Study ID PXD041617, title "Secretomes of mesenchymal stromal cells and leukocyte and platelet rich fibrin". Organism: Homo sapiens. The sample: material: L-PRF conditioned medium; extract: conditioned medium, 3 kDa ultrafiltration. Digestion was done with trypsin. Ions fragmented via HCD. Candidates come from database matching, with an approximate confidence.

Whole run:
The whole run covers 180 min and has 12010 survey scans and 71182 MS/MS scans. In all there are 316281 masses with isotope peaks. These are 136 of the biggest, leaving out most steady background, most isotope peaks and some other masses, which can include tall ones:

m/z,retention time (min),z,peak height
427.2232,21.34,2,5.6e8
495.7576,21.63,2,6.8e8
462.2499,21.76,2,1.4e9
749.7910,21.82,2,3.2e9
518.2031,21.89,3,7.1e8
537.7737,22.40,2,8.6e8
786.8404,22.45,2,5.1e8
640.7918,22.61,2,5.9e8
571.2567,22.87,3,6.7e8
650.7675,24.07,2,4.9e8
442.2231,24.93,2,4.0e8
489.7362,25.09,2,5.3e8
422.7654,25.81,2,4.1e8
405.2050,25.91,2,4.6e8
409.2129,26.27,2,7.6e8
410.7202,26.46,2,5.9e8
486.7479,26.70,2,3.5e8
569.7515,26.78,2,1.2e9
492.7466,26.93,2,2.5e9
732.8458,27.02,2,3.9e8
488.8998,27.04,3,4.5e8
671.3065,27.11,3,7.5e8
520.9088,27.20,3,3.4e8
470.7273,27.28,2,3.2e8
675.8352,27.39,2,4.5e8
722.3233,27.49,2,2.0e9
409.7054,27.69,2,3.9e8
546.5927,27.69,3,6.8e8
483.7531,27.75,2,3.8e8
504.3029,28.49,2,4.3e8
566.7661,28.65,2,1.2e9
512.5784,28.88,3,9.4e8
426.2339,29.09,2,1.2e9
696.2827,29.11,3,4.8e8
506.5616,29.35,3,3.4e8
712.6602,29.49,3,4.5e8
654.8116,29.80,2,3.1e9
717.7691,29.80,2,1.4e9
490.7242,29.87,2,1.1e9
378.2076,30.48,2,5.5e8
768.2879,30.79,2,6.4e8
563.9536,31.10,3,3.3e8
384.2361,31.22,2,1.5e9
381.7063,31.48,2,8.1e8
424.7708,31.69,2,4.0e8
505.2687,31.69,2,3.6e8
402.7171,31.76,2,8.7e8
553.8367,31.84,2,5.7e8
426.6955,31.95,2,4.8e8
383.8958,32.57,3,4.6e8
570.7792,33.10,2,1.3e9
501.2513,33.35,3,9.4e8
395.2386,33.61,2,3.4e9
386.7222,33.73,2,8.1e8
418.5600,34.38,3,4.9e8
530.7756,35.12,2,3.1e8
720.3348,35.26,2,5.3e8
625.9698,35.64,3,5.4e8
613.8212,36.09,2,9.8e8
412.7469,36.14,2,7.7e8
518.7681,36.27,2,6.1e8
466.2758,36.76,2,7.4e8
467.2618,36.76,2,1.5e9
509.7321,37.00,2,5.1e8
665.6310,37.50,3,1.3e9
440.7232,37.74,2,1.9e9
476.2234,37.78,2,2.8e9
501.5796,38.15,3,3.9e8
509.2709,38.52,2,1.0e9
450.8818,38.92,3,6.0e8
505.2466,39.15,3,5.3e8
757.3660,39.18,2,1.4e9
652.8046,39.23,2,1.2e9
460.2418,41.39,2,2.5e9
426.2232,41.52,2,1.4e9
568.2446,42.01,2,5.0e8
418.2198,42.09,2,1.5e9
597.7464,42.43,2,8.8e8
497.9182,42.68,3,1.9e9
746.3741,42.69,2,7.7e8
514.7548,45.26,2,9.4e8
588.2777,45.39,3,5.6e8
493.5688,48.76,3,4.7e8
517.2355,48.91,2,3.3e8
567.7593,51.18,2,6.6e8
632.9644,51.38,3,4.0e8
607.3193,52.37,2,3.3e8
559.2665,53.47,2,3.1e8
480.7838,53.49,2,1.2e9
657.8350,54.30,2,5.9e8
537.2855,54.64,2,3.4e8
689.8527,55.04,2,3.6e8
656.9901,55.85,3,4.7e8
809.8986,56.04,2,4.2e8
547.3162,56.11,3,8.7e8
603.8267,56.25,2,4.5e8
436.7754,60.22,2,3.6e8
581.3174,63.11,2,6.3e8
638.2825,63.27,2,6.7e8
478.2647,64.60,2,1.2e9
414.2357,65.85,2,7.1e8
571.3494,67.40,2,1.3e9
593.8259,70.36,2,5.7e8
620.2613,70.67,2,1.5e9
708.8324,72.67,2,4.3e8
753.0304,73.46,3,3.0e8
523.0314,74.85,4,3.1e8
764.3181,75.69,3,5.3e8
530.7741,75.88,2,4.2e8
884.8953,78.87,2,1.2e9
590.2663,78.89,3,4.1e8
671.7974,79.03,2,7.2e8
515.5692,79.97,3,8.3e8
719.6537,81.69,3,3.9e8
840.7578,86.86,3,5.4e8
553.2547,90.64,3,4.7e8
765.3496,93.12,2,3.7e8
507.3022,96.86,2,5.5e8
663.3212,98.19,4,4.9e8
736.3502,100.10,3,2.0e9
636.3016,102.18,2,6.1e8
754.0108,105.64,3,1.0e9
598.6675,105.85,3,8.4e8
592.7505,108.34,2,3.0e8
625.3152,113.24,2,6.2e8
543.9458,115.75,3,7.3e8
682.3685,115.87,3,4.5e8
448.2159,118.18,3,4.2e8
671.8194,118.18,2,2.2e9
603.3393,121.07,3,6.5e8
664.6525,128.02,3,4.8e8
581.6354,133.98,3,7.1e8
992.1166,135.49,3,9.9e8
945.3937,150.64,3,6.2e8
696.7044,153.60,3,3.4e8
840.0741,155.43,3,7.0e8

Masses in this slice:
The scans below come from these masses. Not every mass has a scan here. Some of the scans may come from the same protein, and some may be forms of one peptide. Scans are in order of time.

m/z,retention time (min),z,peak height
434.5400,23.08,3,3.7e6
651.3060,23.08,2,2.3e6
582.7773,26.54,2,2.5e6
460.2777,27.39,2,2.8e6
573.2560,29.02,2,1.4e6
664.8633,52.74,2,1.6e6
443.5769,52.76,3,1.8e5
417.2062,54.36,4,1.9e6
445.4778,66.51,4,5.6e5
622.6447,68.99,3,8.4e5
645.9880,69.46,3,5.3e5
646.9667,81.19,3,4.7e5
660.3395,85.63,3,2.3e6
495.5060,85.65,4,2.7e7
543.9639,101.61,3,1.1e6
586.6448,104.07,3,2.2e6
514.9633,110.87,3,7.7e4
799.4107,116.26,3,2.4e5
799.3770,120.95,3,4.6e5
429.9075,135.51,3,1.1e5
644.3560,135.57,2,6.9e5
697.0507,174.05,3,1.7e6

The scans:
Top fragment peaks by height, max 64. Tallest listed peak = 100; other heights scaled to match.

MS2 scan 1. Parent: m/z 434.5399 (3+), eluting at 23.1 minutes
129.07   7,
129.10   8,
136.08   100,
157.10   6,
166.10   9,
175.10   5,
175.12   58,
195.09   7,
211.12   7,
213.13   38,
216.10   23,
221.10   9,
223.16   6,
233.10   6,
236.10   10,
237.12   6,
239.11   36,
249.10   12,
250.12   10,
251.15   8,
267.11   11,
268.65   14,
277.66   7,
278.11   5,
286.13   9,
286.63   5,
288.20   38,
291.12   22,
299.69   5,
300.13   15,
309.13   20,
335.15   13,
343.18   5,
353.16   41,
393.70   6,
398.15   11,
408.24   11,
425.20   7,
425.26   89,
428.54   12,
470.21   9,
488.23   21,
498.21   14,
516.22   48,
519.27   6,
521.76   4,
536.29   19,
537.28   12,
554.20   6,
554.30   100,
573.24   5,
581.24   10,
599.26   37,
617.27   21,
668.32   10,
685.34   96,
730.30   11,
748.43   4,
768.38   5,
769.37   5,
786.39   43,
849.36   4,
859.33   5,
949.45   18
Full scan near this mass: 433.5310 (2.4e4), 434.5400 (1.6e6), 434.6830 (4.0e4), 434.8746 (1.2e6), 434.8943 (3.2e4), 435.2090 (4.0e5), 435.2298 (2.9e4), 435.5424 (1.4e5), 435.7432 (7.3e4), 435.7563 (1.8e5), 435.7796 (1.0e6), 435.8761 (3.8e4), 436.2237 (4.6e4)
Possible identities:
1. HTNYTMEHIR - high, 99%
Fragment ions: immonium Y (136.08); y1 (175.12); a2 (211.12); y3^2 (213.13); int(TN) (216.10); b2-H2O (221.10); int(HI-CO) (223.16); int(TM) (233.10); b2 (239.11); int(EH-H2O) (249.10); int(HI) (251.15); int(EH) (267.11); y4-H2O^2 (268.65); y4^2 (277.66); y2 (288.20); b5-H2O^2 (300.13); b5^2 (309.13); b3-H2O (335.15); y5^2 (343.18); b3 (353.16); y6^2 (393.70); int(MEH) (398.15); y3-NH3 (408.24); y3 (425.26); parent-H2O^3 (428.54); a4 (488.23); b4-H2O (498.21); b4 (516.22); y4-H2O (536.29); y4-NH3 (537.28); y4 (554.30); b5-H2O (599.26); b5 (617.27); y5-NH3 (668.32); y5 (685.34); b6-H2O (730.30); y6-H2O (768.38); y6-NH3 (769.37); y6 (786.39); y7 (949.45)

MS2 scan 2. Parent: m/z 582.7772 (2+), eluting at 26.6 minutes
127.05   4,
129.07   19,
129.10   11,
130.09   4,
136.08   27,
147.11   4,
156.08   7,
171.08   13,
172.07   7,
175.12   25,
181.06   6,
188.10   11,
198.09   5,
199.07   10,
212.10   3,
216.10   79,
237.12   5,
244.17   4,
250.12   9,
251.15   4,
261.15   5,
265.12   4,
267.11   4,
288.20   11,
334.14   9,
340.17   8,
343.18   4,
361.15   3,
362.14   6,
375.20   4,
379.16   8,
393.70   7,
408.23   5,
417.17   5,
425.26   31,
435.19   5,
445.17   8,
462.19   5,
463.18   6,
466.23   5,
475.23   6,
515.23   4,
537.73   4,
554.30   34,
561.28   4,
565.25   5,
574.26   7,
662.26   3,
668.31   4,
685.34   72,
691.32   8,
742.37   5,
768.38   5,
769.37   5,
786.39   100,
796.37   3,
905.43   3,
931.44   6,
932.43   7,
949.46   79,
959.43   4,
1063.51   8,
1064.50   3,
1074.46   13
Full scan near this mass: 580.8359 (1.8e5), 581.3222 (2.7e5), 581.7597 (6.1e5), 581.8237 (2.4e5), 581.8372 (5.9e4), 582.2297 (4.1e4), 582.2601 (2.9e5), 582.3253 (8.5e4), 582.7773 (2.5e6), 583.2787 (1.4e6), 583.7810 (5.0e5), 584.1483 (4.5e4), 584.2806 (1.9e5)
Against scan 1, the neutral mass is about 137.06 Da lighter. The peaks in common include that scan's y2, y3, y4, y5, y5^2, y6, y6^2 and y7. Shifted by that mass: that scan's b3 to 216.10 (b2 here), b4 to 379.16 (b3 here).
Possible identities:
1. TNYTMEHIR - high, 99%
Fragment ions: immonium Y (136.08); y1 (175.12); a2 (188.10); b2-H2O (198.09); b2-NH3 (199.07); b2 (216.10); int(YT-CO) (237.12); int(HI) (251.15); int(YT) (265.12); int(EH) (267.11); y2 (288.20); y5^2 (343.18); b3-H2O (361.15); b3-NH3 (362.14); b3 (379.16); y6^2 (393.70); y3-NH3 (408.23); y3 (425.26); b4-H2O (462.19); b4-NH3 (463.18); y7-H2O^2 (466.23); y7^2 (475.23); y4 (554.30); parent-NH3^2 (574.26); y5-NH3 (668.31); y5 (685.34); y6-H2O (768.38); y6-NH3 (769.37); y6 (786.39); y7-H2O (931.44); y7-NH3 (932.43); y7 (949.46); y8 (1063.51)

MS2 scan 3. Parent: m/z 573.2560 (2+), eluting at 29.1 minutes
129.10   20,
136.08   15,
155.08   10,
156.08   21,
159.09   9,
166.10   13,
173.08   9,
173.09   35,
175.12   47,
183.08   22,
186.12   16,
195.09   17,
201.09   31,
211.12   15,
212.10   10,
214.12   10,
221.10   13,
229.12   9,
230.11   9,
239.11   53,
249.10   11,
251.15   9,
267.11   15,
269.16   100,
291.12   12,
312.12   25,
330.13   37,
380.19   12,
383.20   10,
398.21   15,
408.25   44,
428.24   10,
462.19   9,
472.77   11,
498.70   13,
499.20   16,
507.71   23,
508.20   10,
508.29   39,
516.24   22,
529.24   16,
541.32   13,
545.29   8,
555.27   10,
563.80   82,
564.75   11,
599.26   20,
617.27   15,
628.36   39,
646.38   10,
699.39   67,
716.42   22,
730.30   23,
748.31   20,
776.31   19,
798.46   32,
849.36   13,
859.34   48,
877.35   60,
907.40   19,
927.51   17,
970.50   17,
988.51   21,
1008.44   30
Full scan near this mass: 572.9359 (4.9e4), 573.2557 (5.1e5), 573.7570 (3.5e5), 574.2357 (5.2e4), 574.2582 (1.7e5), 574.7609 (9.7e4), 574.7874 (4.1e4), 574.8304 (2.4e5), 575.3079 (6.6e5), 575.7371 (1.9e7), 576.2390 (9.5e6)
Compared with scan 1, the neutral mass is about 156.10 Da lighter. Recurring here: that scan's b2 and b5. Shifted by that mass: scan 1's y3 to 269.16 (y2 here), y4 to 398.21 (y3 here), y5 to 529.24 (y4 here).
Possible identities:
1. HTNYTMEHI - high, 99%
Fragment ions: immonium Y (136.08); a2 (211.12); b2-H2O (221.10); b2 (239.11); y2-H2O (251.15); y2 (269.16); y3-H2O (380.19); y3 (398.21); b8-H2O^2 (498.70); b4-NH3 (499.20); b8^2 (507.71); y4 (529.24); parent-NH3^2 (564.75); b5-H2O (599.26); b5 (617.27); b6-H2O (730.30); b6 (748.31); a7 (849.36); b7-H2O (859.34); b7 (877.35); y7 (907.40); y8 (1008.44)

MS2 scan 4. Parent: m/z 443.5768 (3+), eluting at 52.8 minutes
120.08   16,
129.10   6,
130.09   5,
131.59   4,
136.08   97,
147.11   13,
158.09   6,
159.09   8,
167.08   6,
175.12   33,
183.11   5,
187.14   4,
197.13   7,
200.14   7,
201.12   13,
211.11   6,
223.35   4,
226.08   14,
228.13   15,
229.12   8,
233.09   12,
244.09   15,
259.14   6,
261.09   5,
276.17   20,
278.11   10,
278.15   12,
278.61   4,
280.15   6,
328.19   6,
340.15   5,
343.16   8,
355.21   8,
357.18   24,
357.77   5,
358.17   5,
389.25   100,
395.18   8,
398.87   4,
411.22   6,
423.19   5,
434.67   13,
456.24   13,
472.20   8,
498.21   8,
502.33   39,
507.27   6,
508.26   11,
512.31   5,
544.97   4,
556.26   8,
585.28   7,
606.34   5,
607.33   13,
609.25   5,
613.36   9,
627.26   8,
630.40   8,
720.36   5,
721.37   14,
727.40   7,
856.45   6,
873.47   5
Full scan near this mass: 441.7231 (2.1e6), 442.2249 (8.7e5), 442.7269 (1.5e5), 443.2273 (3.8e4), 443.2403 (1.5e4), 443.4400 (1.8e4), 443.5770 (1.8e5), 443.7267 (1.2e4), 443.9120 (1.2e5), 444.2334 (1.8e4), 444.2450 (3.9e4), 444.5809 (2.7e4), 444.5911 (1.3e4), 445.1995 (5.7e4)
Possible identities:
1. INEVENQILTR - high, 99%
Fragment ions: y1-NH3 (158.09); y1 (175.12); a2 (200.14); int(EV-CO) (201.12); b2-NH3 (211.11); int(NE-H2O) (226.08); b2 (228.13); int(EV) (229.12); int(NE) (244.09); y2-NH3 (259.14); y2 (276.17); b3-NH3 (340.15); int(NEV) (343.16); b3 (357.18); y3 (389.25); b4 (456.24); int(NEVE) (472.20); y4 (502.33); y5-NH3 (613.36); y5 (630.40); y7-NH3 (856.45); y7 (873.47)

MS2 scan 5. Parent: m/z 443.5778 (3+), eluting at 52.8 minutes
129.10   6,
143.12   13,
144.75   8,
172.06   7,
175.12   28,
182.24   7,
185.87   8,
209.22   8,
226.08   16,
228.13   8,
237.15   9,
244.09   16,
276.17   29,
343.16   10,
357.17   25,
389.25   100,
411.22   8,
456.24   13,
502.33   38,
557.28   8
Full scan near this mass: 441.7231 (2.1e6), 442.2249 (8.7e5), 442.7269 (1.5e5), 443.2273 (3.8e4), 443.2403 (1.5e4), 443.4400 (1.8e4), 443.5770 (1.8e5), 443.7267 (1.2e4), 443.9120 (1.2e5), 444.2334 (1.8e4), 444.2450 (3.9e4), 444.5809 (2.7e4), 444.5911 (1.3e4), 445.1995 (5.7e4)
Same precursor as scan 4 and at about the same time. Recurring here: that scan's b2, b3, b4, y1, y2, y3 and y4.
Possible identities:
1. INEVENQILTR - high, 99%
Fragment ions: y1 (175.12); int(NE-H2O) (226.08); b2 (228.13); int(NE) (244.09); y2 (276.17); int(NEV) (343.16); b3 (357.17); y3 (389.25); b4 (456.24); y4 (502.33)

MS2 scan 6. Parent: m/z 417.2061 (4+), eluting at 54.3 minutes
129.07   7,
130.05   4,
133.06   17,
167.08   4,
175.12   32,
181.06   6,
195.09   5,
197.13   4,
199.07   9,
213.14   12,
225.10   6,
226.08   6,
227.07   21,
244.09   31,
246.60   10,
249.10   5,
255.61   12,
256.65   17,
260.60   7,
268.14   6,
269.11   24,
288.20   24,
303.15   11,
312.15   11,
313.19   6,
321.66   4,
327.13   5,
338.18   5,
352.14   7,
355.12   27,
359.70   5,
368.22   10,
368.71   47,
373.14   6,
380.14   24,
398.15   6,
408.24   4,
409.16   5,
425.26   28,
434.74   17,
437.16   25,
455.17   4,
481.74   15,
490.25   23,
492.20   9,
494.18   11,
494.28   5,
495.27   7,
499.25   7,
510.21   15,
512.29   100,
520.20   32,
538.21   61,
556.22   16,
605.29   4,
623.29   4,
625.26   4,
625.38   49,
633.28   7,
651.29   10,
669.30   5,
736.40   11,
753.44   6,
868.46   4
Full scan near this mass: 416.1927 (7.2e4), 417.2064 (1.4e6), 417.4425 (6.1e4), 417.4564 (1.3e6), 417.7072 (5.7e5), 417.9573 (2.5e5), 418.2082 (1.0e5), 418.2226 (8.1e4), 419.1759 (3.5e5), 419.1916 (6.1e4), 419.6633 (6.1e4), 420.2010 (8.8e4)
Possible identities:
1. EMHGTLEDQLSHLR - high, 99%
Fragment ions: y1 (175.12); int(HG) (195.09); y3^2 (213.14); int(SH) (225.10); int(DQ) (244.09); y4^2 (256.65); y2 (288.20); y5^2 (313.19); int(EDQ-H2O) (355.12); y6-H2O^2 (368.22); y6-NH3^2 (368.71); int(EDQ) (373.14); b3-H2O (380.14); b3 (398.15); y3-NH3 (408.24); y3 (425.26); y7^2 (434.74); b4-H2O (437.16); b4 (455.17); y8-H2O^2 (490.25); y4-H2O (494.28); y4-NH3 (495.27); y8^2 (499.25); y4 (512.29); b5-H2O (538.21); b5 (556.22); y5 (625.38); b6-H2O (651.29); b6 (669.30); y6-NH3 (736.40); y6 (753.44); y7 (868.46)

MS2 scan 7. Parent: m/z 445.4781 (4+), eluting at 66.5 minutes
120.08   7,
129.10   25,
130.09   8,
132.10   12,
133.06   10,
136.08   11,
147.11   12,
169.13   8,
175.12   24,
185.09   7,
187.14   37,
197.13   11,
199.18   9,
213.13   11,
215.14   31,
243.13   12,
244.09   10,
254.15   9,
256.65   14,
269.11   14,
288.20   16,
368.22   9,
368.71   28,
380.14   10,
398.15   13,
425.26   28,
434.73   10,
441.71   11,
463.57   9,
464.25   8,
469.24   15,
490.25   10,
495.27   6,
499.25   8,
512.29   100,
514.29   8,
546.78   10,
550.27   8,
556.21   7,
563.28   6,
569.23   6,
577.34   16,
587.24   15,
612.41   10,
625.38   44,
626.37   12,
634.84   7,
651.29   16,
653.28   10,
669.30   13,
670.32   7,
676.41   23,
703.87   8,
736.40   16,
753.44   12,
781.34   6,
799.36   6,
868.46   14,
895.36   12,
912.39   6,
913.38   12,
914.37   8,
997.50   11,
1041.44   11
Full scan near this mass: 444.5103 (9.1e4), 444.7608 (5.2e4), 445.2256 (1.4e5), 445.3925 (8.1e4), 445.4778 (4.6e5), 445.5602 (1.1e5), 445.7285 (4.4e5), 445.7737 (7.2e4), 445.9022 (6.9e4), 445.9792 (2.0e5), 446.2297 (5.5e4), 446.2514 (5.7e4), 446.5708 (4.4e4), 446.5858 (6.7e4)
Compared with scan 6, this peptide measures about 113.09 Da heavier. The peaks in common include that scan's y3^2, y4, y4^2, y5, y6, y7, y7^2 and y8^2. Shifted by that mass: that scan's b5 to 669.30 (b6 here).
Possible identities:
1. IEMHGTLEDQLSHLR - high, 99%
Fragment ions: y1 (175.12); y3^2 (213.13); a2 (215.14); b2 (243.13); int(DQ) (244.09); y4^2 (256.65); int(MH) (269.11); y2 (288.20); y6-H2O^2 (368.22); y6-NH3^2 (368.71); int(EMH-H2O) (380.14); int(EMH) (398.15); y3 (425.26); y7^2 (434.73); y12^3 (469.24); y8-H2O^2 (490.25); y4-NH3 (495.27); y8^2 (499.25); y4 (512.29); y5 (625.38); y11^2 (634.84); b6-H2O (651.29); b6 (669.30); y6-NH3 (736.40); y6 (753.44); y7 (868.46); y8 (997.50)

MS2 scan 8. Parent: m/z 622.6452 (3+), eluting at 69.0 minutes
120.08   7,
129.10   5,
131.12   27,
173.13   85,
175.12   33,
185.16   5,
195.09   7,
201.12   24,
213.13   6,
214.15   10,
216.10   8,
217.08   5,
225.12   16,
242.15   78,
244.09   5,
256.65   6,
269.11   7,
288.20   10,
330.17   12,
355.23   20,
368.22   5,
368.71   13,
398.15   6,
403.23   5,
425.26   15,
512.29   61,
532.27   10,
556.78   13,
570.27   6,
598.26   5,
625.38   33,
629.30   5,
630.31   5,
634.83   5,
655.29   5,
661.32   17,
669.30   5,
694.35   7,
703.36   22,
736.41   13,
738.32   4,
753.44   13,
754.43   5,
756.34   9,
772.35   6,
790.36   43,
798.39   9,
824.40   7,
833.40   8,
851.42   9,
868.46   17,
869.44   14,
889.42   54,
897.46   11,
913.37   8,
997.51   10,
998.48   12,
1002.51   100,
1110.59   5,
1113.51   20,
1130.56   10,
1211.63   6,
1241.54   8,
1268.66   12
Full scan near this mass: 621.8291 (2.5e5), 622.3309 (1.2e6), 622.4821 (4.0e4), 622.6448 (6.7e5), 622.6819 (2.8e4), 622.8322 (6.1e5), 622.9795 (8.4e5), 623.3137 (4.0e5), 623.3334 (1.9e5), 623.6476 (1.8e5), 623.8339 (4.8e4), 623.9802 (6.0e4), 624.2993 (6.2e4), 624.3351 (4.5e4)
Relative to scan 7, the neutral mass is about 87.03 Da heavier. Recurring here: that scan's y3^2, y4, y4^2, y5, y6, y7, y8 and y11^2. Moved by the same mass: scan 7's b2 to 330.17 (b3 here), b6 to 756.34 (b7 here).
Possible identities:
1. SIEMHGTLEDQLSHLR - high, 99%
Fragment ions: a2 (173.13); y1 (175.12); int(HG) (195.09); b2 (201.12); y3^2 (213.13); int(QL-CO) (214.15); int(DQ-CO) (216.10); int(QL) (242.15); int(DQ) (244.09); y4^2 (256.65); int(MH) (269.11); y2 (288.20); b3 (330.17); y6-H2O^2 (368.22); y6-NH3^2 (368.71); int(EMH) (398.15); y3 (425.26); y4 (512.29); a5 (570.27); b5 (598.26); y5 (625.38); y11^2 (634.83); b6 (655.29); b12-NH3^2 (669.30); y12-H2O^2 (694.35); y12^2 (703.36); y6-NH3 (736.41); b7-H2O (738.32); y6 (753.44); b7 (756.34); y14-H2O^2 (824.40); y14^2 (833.40); y7 (868.46); y8 (997.51); y9 (1110.59); y10 (1211.63); b11 (1241.54); y11 (1268.66)

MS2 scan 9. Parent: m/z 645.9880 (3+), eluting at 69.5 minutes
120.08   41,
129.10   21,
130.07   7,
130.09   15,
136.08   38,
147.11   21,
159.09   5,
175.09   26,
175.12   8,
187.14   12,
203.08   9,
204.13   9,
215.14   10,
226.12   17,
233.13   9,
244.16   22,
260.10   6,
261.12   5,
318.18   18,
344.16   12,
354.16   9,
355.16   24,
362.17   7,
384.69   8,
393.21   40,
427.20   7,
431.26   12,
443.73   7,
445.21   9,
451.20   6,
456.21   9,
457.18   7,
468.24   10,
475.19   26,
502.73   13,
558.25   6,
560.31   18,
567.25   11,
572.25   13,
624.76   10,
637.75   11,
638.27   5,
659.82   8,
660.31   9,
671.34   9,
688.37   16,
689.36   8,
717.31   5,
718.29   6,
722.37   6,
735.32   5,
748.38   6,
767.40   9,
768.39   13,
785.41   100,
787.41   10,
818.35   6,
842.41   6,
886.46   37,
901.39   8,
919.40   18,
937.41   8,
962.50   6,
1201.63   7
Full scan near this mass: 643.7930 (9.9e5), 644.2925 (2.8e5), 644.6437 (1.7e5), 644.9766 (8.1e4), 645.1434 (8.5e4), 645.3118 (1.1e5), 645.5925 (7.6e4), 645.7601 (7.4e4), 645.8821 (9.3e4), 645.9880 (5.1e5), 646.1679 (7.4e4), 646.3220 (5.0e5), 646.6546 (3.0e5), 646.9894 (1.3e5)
Possible identities:
1. MAGTNPYTTITPQEINGK - high, 99%
Fragment ions: y1-H2O (129.10); y1-NH3 (130.09); immonium Y (136.08); y1 (147.11); a2 (175.09); int(TI-CO) (187.14); b2 (203.08); y2 (204.13); int(TI) (215.14); int(PQ) (226.12); int(PY-CO) (233.13); b3 (260.10); int(PY) (261.12); y3 (318.18); int(AGTN) (344.16); int(PQE) (355.16); int(PYT) (362.17); y7-NH3^2 (384.69); y7^2 (393.21); y4 (431.26); y8^2 (443.73); int(TPQE) (456.21); b5-H2O (457.18); int(PQEI) (468.24); b5 (475.19); y5 (560.31); b6 (572.25); y6-NH3 (671.34); y6 (688.37); b7-NH3 (718.29); y13-H2O^2 (722.37); b7 (735.32); y7-H2O (767.40); y7-NH3 (768.39); y7 (785.41); b8-H2O (818.35); y8 (886.46); b9-H2O (919.40); b9 (937.41); y11 (1201.63)

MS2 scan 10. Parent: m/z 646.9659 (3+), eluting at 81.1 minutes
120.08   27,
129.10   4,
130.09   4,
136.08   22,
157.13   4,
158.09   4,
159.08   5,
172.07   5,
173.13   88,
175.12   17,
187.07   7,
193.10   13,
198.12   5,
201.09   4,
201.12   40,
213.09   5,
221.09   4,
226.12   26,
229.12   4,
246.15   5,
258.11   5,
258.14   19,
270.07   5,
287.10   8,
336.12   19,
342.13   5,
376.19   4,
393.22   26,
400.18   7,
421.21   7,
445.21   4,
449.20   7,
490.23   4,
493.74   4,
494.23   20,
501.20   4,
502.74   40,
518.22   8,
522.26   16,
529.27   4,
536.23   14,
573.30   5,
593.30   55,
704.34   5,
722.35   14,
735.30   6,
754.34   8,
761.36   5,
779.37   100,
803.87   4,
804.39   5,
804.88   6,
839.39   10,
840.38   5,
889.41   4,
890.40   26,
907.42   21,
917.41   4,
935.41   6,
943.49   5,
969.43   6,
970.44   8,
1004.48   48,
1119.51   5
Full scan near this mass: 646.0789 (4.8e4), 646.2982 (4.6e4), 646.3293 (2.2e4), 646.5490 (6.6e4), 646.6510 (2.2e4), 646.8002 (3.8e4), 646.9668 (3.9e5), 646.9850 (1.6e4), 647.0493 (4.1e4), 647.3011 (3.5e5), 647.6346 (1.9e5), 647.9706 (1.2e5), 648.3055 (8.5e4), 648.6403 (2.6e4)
Possible identities:
1. SLGYDIGNDPQGEAEFAR - high, 99%
Fragment ions: immonium F (120.08); immonium Y (136.08); y1-NH3 (158.09); int(GE-CO) (159.08); int(GN) (172.07); a2 (173.13); y1 (175.12); int(GE) (187.07); int(GY-CO) (193.10); int(PQ-CO) (198.12); int(EA) (201.09); b2 (201.12); int(DP) (213.09); int(GY) (221.09); int(PQ) (226.12); int(DI) (229.12); y2 (246.15); b3 (258.14); int(GND) (287.10); int(GYD) (336.12); y3-NH3 (376.19); y3 (393.22); int(DIGN) (400.18); b4 (421.21); y8-H2O^2 (445.21); int(LGYD) (449.20); y9-H2O^2 (493.74); y9-NH3^2 (494.23); y9^2 (502.74); b5-H2O (518.22); y4 (522.26); b5 (536.23); y5 (593.30); y6-H2O (704.34); y6 (722.35); y7-H2O (761.36); y7 (779.37); y8-H2O (889.41); y8-NH3 (890.40); y8 (907.42); b9 (935.41); y9 (1004.48); y10 (1119.51)

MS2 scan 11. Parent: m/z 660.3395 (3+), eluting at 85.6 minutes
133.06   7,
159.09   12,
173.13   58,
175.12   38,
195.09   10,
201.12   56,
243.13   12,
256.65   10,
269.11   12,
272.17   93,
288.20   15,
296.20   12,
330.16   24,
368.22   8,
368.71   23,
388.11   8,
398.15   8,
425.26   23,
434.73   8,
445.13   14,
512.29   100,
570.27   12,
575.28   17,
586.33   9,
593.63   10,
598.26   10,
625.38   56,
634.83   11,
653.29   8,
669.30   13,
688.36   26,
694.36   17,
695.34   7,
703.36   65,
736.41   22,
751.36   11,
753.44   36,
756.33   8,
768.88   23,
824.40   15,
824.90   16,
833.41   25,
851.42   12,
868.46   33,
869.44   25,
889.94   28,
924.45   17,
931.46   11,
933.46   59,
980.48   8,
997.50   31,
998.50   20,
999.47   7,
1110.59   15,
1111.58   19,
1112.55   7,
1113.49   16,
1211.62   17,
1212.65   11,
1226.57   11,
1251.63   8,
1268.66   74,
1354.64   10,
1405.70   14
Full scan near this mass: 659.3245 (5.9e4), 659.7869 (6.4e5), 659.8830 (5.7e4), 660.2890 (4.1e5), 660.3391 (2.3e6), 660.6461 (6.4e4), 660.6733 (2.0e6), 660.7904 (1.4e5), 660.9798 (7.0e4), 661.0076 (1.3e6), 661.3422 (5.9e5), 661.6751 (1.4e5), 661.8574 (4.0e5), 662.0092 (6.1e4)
Against scan 8, this peptide measures about 113.08 Da heavier. The peaks in common include that scan's y7, y8, y9, y10, y11, y11^2, y12^2 and y14^2. Moved by the same mass: scan 8's b11 to 1354.64 (b12 here).
Possible identities:
1. ISIEMHGTLEDQLSHLR - high, 99%
Fragment ions: a2 (173.13); y1 (175.12); int(HG) (195.09); b2 (201.12); int(IE) (243.13); y4^2 (256.65); int(MH) (269.11); y2 (288.20); b3-H2O (296.20); int(SIE) (330.16); y6-H2O^2 (368.22); y6-NH3^2 (368.71); int(EMH) (398.15); y3 (425.26); y7^2 (434.73); y4 (512.29); y15^3 (593.63); y5 (625.38); y11^2 (634.83); b12-NH3^2 (669.30); y12-H2O^2 (694.36); y12^2 (703.36); y6-NH3 (736.41); y6 (753.44); y13^2 (768.88); y14-H2O^2 (824.40); y14-H2O^2 13C (824.90); y14^2 (833.41); b8-H2O (851.42); y7 (868.46); y15^2 (889.94); y16-H2O^2 (924.45); y16^2 (933.46); y8-NH3 (980.48); y8 (997.50); y9 (1110.59); y9 13C (1111.58); y10 (1211.62); b11 (1226.57); y11-NH3 (1251.63); y11 (1268.66); b12 (1354.64); y12 (1405.70)

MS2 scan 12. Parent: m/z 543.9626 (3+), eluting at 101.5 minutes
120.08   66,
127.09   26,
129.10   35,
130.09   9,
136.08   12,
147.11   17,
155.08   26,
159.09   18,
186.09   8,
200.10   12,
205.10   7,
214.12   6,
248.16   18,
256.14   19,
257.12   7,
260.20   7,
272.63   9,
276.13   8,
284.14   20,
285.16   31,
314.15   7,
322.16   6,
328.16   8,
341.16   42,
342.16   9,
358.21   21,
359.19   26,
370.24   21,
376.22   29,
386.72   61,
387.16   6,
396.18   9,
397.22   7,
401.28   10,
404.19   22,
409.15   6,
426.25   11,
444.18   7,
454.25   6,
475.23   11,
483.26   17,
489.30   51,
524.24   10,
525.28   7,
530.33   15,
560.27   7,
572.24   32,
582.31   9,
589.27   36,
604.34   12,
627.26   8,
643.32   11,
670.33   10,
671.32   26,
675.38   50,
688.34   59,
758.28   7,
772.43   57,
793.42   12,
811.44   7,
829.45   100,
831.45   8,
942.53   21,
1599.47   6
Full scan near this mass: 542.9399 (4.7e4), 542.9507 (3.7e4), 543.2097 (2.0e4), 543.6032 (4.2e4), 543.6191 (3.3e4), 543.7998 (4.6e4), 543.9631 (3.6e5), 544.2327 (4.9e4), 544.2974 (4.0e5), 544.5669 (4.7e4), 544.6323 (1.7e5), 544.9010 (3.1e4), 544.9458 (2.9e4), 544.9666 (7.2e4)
Possible identities:
1. FGAQANVIGPWIQTK - high, 99%
Fragment ions: immonium F (120.08); int(GP-CO) (127.09); y1-H2O (129.10); y1-NH3 (130.09); y1 (147.11); int(GP) (155.08); immonium W (159.09); int(AN) (186.09); int(AQ) (200.10); b2 (205.10); int(NV) (214.12); y2 (248.16); int(PW-CO) (256.14); int(GAQ) (257.12); b3 (276.13); int(PW) (284.14); int(ANV) (285.16); int(GAQA) (328.16); int(GPW) (341.16); y3-H2O (358.21); y3-NH3 (359.19); y3 (376.22); y6^2 (386.72); b4-NH3 (387.16); int(PWI) (397.22); b4 (404.19); b5 (475.23); y4 (489.30); int(PWIQ) (525.28); b6-NH3 (572.24); b6 (589.27); b7-H2O (670.33); b7-NH3 (671.32); y5 (675.38); b7 (688.34); y6 (772.43); y7-H2O (811.44); y7 (829.45); y8 (942.53)

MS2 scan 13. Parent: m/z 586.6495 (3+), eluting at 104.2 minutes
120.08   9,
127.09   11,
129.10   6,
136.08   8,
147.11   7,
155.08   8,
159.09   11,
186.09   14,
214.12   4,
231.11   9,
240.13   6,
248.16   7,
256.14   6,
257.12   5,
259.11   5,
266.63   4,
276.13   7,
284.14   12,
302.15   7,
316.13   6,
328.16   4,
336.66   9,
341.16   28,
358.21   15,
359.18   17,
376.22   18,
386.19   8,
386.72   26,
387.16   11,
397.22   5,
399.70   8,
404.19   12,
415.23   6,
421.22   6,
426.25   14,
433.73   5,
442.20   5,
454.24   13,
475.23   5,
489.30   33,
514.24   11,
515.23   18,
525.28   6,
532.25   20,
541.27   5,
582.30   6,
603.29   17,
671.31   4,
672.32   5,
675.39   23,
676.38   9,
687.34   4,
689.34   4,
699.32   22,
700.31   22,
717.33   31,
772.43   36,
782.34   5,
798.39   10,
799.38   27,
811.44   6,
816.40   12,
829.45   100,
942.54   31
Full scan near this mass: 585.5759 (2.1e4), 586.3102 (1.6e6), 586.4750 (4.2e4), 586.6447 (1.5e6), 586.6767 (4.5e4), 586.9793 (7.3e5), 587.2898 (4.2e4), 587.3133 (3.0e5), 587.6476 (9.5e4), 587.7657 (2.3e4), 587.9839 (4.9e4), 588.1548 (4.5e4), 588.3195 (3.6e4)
Relative to scan 12, this peptide measures about 128.06 Da heavier. Shared peaks include that scan's y2, y3, y4, y5, y6, y6^2, y7 and y8. Shifted by that mass: scan 12's b3 to 404.19 (b4 here), b4 to 532.25 (b5 here), b5 to 603.29 (b6 here), b6 to 717.33 (b7 here), b7 to 816.40 (b8 here).
Possible identities:
1. QFGAQANVIGPWIQTK - high, 99%
Fragment ions: immonium F (120.08); int(GP-CO) (127.09); y1-H2O (129.10); y1 (147.11); int(GP) (155.08); immonium W (159.09); int(AN) (186.09); int(NV) (214.12); y2 (248.16); int(PW-CO) (256.14); int(GAQ) (257.12); b2-NH3 (259.11); b2 (276.13); int(PW) (284.14); b3-NH3 (316.13); int(GPW) (341.16); y3-H2O (358.21); y3 (376.22); b4-H2O (386.19); y6^2 (386.72); b4-NH3 (387.16); int(PWI) (397.22); b4 (404.19); y7^2 (415.23); int(IGPW) (454.24); y4 (489.30); b5-H2O (514.24); b5-NH3 (515.23); int(PWIQ) (525.28); b5 (532.25); b6 (603.29); y5 (675.39); a7 (689.34); b7-H2O (699.32); b7-NH3 (700.31); b7 (717.33); y6 (772.43); b8-H2O (798.39); b8-NH3 (799.38); y7-H2O (811.44); b8 (816.40); y7 (829.45); y8 (942.54)

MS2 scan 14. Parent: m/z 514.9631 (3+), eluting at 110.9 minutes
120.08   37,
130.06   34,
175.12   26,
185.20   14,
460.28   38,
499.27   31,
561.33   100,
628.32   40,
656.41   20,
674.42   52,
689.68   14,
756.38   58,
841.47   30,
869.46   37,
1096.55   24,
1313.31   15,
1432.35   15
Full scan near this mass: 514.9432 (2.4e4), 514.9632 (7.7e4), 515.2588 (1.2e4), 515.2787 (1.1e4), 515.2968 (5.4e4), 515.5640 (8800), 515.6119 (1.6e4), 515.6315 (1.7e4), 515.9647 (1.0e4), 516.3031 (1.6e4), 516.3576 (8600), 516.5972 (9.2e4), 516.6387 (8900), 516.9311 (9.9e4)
Possible identities:
1. RVGWEQLLTTIAR - high, 99%
Fragment ions: b2-NH3^2 (120.08); y1 (175.12); y4 (460.28); b4 (499.27); y5 (561.33); b5 (628.32); y6-H2O (656.41); y6 (674.42); b6 (756.38); a7 (841.47); b7 (869.46)

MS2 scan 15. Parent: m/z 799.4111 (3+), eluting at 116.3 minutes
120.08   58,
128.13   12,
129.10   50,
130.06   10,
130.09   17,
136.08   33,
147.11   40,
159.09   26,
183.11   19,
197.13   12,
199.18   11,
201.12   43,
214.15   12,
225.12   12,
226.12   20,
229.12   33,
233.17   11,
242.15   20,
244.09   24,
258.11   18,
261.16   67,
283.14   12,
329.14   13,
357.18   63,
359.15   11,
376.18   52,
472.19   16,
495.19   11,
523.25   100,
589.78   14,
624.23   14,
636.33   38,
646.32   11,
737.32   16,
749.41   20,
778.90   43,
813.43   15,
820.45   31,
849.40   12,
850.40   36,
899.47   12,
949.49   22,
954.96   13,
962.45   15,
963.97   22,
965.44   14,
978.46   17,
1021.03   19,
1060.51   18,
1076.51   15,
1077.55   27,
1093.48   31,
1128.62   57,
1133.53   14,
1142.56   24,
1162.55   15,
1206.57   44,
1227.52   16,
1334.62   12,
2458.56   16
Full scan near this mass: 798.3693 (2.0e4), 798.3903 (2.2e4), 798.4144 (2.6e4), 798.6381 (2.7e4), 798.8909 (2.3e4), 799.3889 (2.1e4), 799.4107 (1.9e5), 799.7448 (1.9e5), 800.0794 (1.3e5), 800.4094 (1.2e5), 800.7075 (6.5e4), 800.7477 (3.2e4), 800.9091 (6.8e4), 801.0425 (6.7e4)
Possible identities:
1. IDQLEGDH[Carbamidomethyl]QLIQEALIFDNK - fairly high, 85%
2. something else - very low, 15%
Fragment ions: immonium F (120.08); y1-H2O (129.10); y1-NH3 (130.09); y1 (147.11); a2 (201.12); int(QL-CO) (214.15); b2 (229.12); int(QL) (242.15); int(DQ) (244.09); int(QE) (258.11); y2 (261.16); int(QEA) (329.14); b3 (357.18); y3-NH3 (359.15); y3 (376.18); y4 (523.25); y5 (636.33); y6 (749.41); y13^2 (813.43); y7 (820.45); y15^2 (899.47); y8 (949.49); y16-H2O^2 (954.96); y16^2 (963.97); b8 (965.44); y9-NH3 (1060.51); y9 (1077.55); b9 (1093.48); y19-NH3^2 (1133.53); b10 (1206.57)

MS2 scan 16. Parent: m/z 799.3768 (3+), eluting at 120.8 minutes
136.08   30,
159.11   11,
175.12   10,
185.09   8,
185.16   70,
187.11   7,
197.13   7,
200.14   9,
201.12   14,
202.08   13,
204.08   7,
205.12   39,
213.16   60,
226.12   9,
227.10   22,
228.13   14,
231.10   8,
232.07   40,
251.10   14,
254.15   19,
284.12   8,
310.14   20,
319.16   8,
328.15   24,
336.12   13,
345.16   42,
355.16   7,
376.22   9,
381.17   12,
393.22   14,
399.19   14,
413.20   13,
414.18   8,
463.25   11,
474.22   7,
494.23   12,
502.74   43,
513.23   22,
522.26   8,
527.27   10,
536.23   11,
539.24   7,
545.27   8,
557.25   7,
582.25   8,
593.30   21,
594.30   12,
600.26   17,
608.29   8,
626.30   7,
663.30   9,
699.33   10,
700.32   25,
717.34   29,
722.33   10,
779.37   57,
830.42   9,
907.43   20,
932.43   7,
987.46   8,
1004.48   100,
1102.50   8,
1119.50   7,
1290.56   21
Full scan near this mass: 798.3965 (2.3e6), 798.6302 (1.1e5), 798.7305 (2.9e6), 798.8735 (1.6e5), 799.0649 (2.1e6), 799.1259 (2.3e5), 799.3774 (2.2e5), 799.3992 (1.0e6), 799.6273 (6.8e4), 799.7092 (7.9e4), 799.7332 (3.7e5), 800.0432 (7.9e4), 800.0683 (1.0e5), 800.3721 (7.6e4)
Compared with scan 10, the neutral mass is about 457.23 Da heavier. The peaks in common include scan 10's y4, y5, y6, y7, y8, y9, y9^2 and y10.
Possible identities:
1. AC[Carbamidomethyl]LISLGYDIGNDPQGEAEFAR - high, 99%
Fragment ions: immonium Y (136.08); y1 (175.12); int(IS) (201.12); a2 (204.08); int(PQ) (226.12); b2 (232.07); int(GYD) (336.12); b3 (345.16); y3 (393.22); y9-NH3^2 (494.23); y9^2 (502.74); y4 (522.26); b5-H2O (527.27); b5 (545.27); y5 (593.30); y6 (722.33); y7 (779.37); y8 (907.43); y9-NH3 (987.46); y9 (1004.48); y10 (1119.50); y12 (1290.56)

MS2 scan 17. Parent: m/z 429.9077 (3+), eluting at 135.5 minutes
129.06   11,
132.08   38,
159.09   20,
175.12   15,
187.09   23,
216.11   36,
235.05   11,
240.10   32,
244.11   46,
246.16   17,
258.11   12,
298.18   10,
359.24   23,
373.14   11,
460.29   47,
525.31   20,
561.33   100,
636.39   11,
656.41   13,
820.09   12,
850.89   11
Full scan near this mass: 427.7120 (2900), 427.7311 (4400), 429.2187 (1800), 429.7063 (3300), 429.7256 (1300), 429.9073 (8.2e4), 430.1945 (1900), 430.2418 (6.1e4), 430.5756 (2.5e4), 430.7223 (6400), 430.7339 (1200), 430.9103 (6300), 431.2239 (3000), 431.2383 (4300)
Relative to scan 14, the neutral mass is about 255.17 Da lighter. Recurring here: that scan's y1, y4 and y5. Shifted by that mass: scan 14's b4 to 244.11 (b2 here), b5 to 373.14 (b3 here).
Possible identities:
1. GWEQLLTTIAR - high, 99%
Fragment ions: immonium W (159.09); y1 (175.12); a2 (216.11); int(EQ-H2O) (240.10); b2 (244.11); y2 (246.16); int(EQ) (258.11); y3 (359.24); b3 (373.14); y4 (460.29); y5 (561.33); y6-H2O (656.41)

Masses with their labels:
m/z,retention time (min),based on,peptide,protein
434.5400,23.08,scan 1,HTNYTMEHIR,ACTN1 (or a close relative)
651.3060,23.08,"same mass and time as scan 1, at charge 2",HTNYTMEHIR,ACTN1 (or a close relative)
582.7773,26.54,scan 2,TNYTMEHIR,ACTN1 (or a close relative)
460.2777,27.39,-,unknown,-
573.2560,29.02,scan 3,HTNYTMEHI,ACTN1 (or a close relative)
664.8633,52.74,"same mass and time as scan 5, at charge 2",INEVENQILTR,ACTN1 (or a close relative)
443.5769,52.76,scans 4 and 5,INEVENQILTR,ACTN1 (or a close relative)
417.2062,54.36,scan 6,EMHGTLEDQLSHLR,ACTN1
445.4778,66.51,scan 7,IEMHGTLEDQLSHLR,ACTN1
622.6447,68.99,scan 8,SIEMHGTLEDQLSHLR,ACTN1
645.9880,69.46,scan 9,MAGTNPYTTITPQEINGK,ACTN1
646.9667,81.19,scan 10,SLGYDIGNDPQGEAEFAR,ACTN1
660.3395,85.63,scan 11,ISIEMHGTLEDQLSHLR,ACTN1
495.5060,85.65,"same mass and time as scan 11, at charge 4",ISIEMHGTLEDQLSHLR,ACTN1
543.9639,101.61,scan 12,FGAQANVIGPWIQTK,ACTN1
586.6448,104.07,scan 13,QFGAQANVIGPWIQTK,ACTN1
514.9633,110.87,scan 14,RVGWEQLLTTIAR,ACTN1 (or a close relative)
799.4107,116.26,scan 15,IDQLEGDH[Carbamidomethyl]QLIQEALIFDNK,ACTN1
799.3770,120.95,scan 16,AC[Carbamidomethyl]LISLGYDIGNDPQGEAEFAR,ACTN1
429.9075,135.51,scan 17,GWEQLLTTIAR,ACTN1 (or a close relative)
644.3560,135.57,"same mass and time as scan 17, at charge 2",GWEQLLTTIAR,ACTN1 (or a close relative)
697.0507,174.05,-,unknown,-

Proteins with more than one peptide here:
- Scans 1, 2, 3, 4, 5, 6, 7, 8, 9, 10, 11, 12, 13, 14, 15, 16 and 17: 16 peptides of Alpha-actinin-1 (ACTN1, P12814). These scans cover residues 586-603, 634-649, 656-672, 685-726, 728-738 and 773-794 of its 892 residues. 6 of the peptides could also come from a close relative.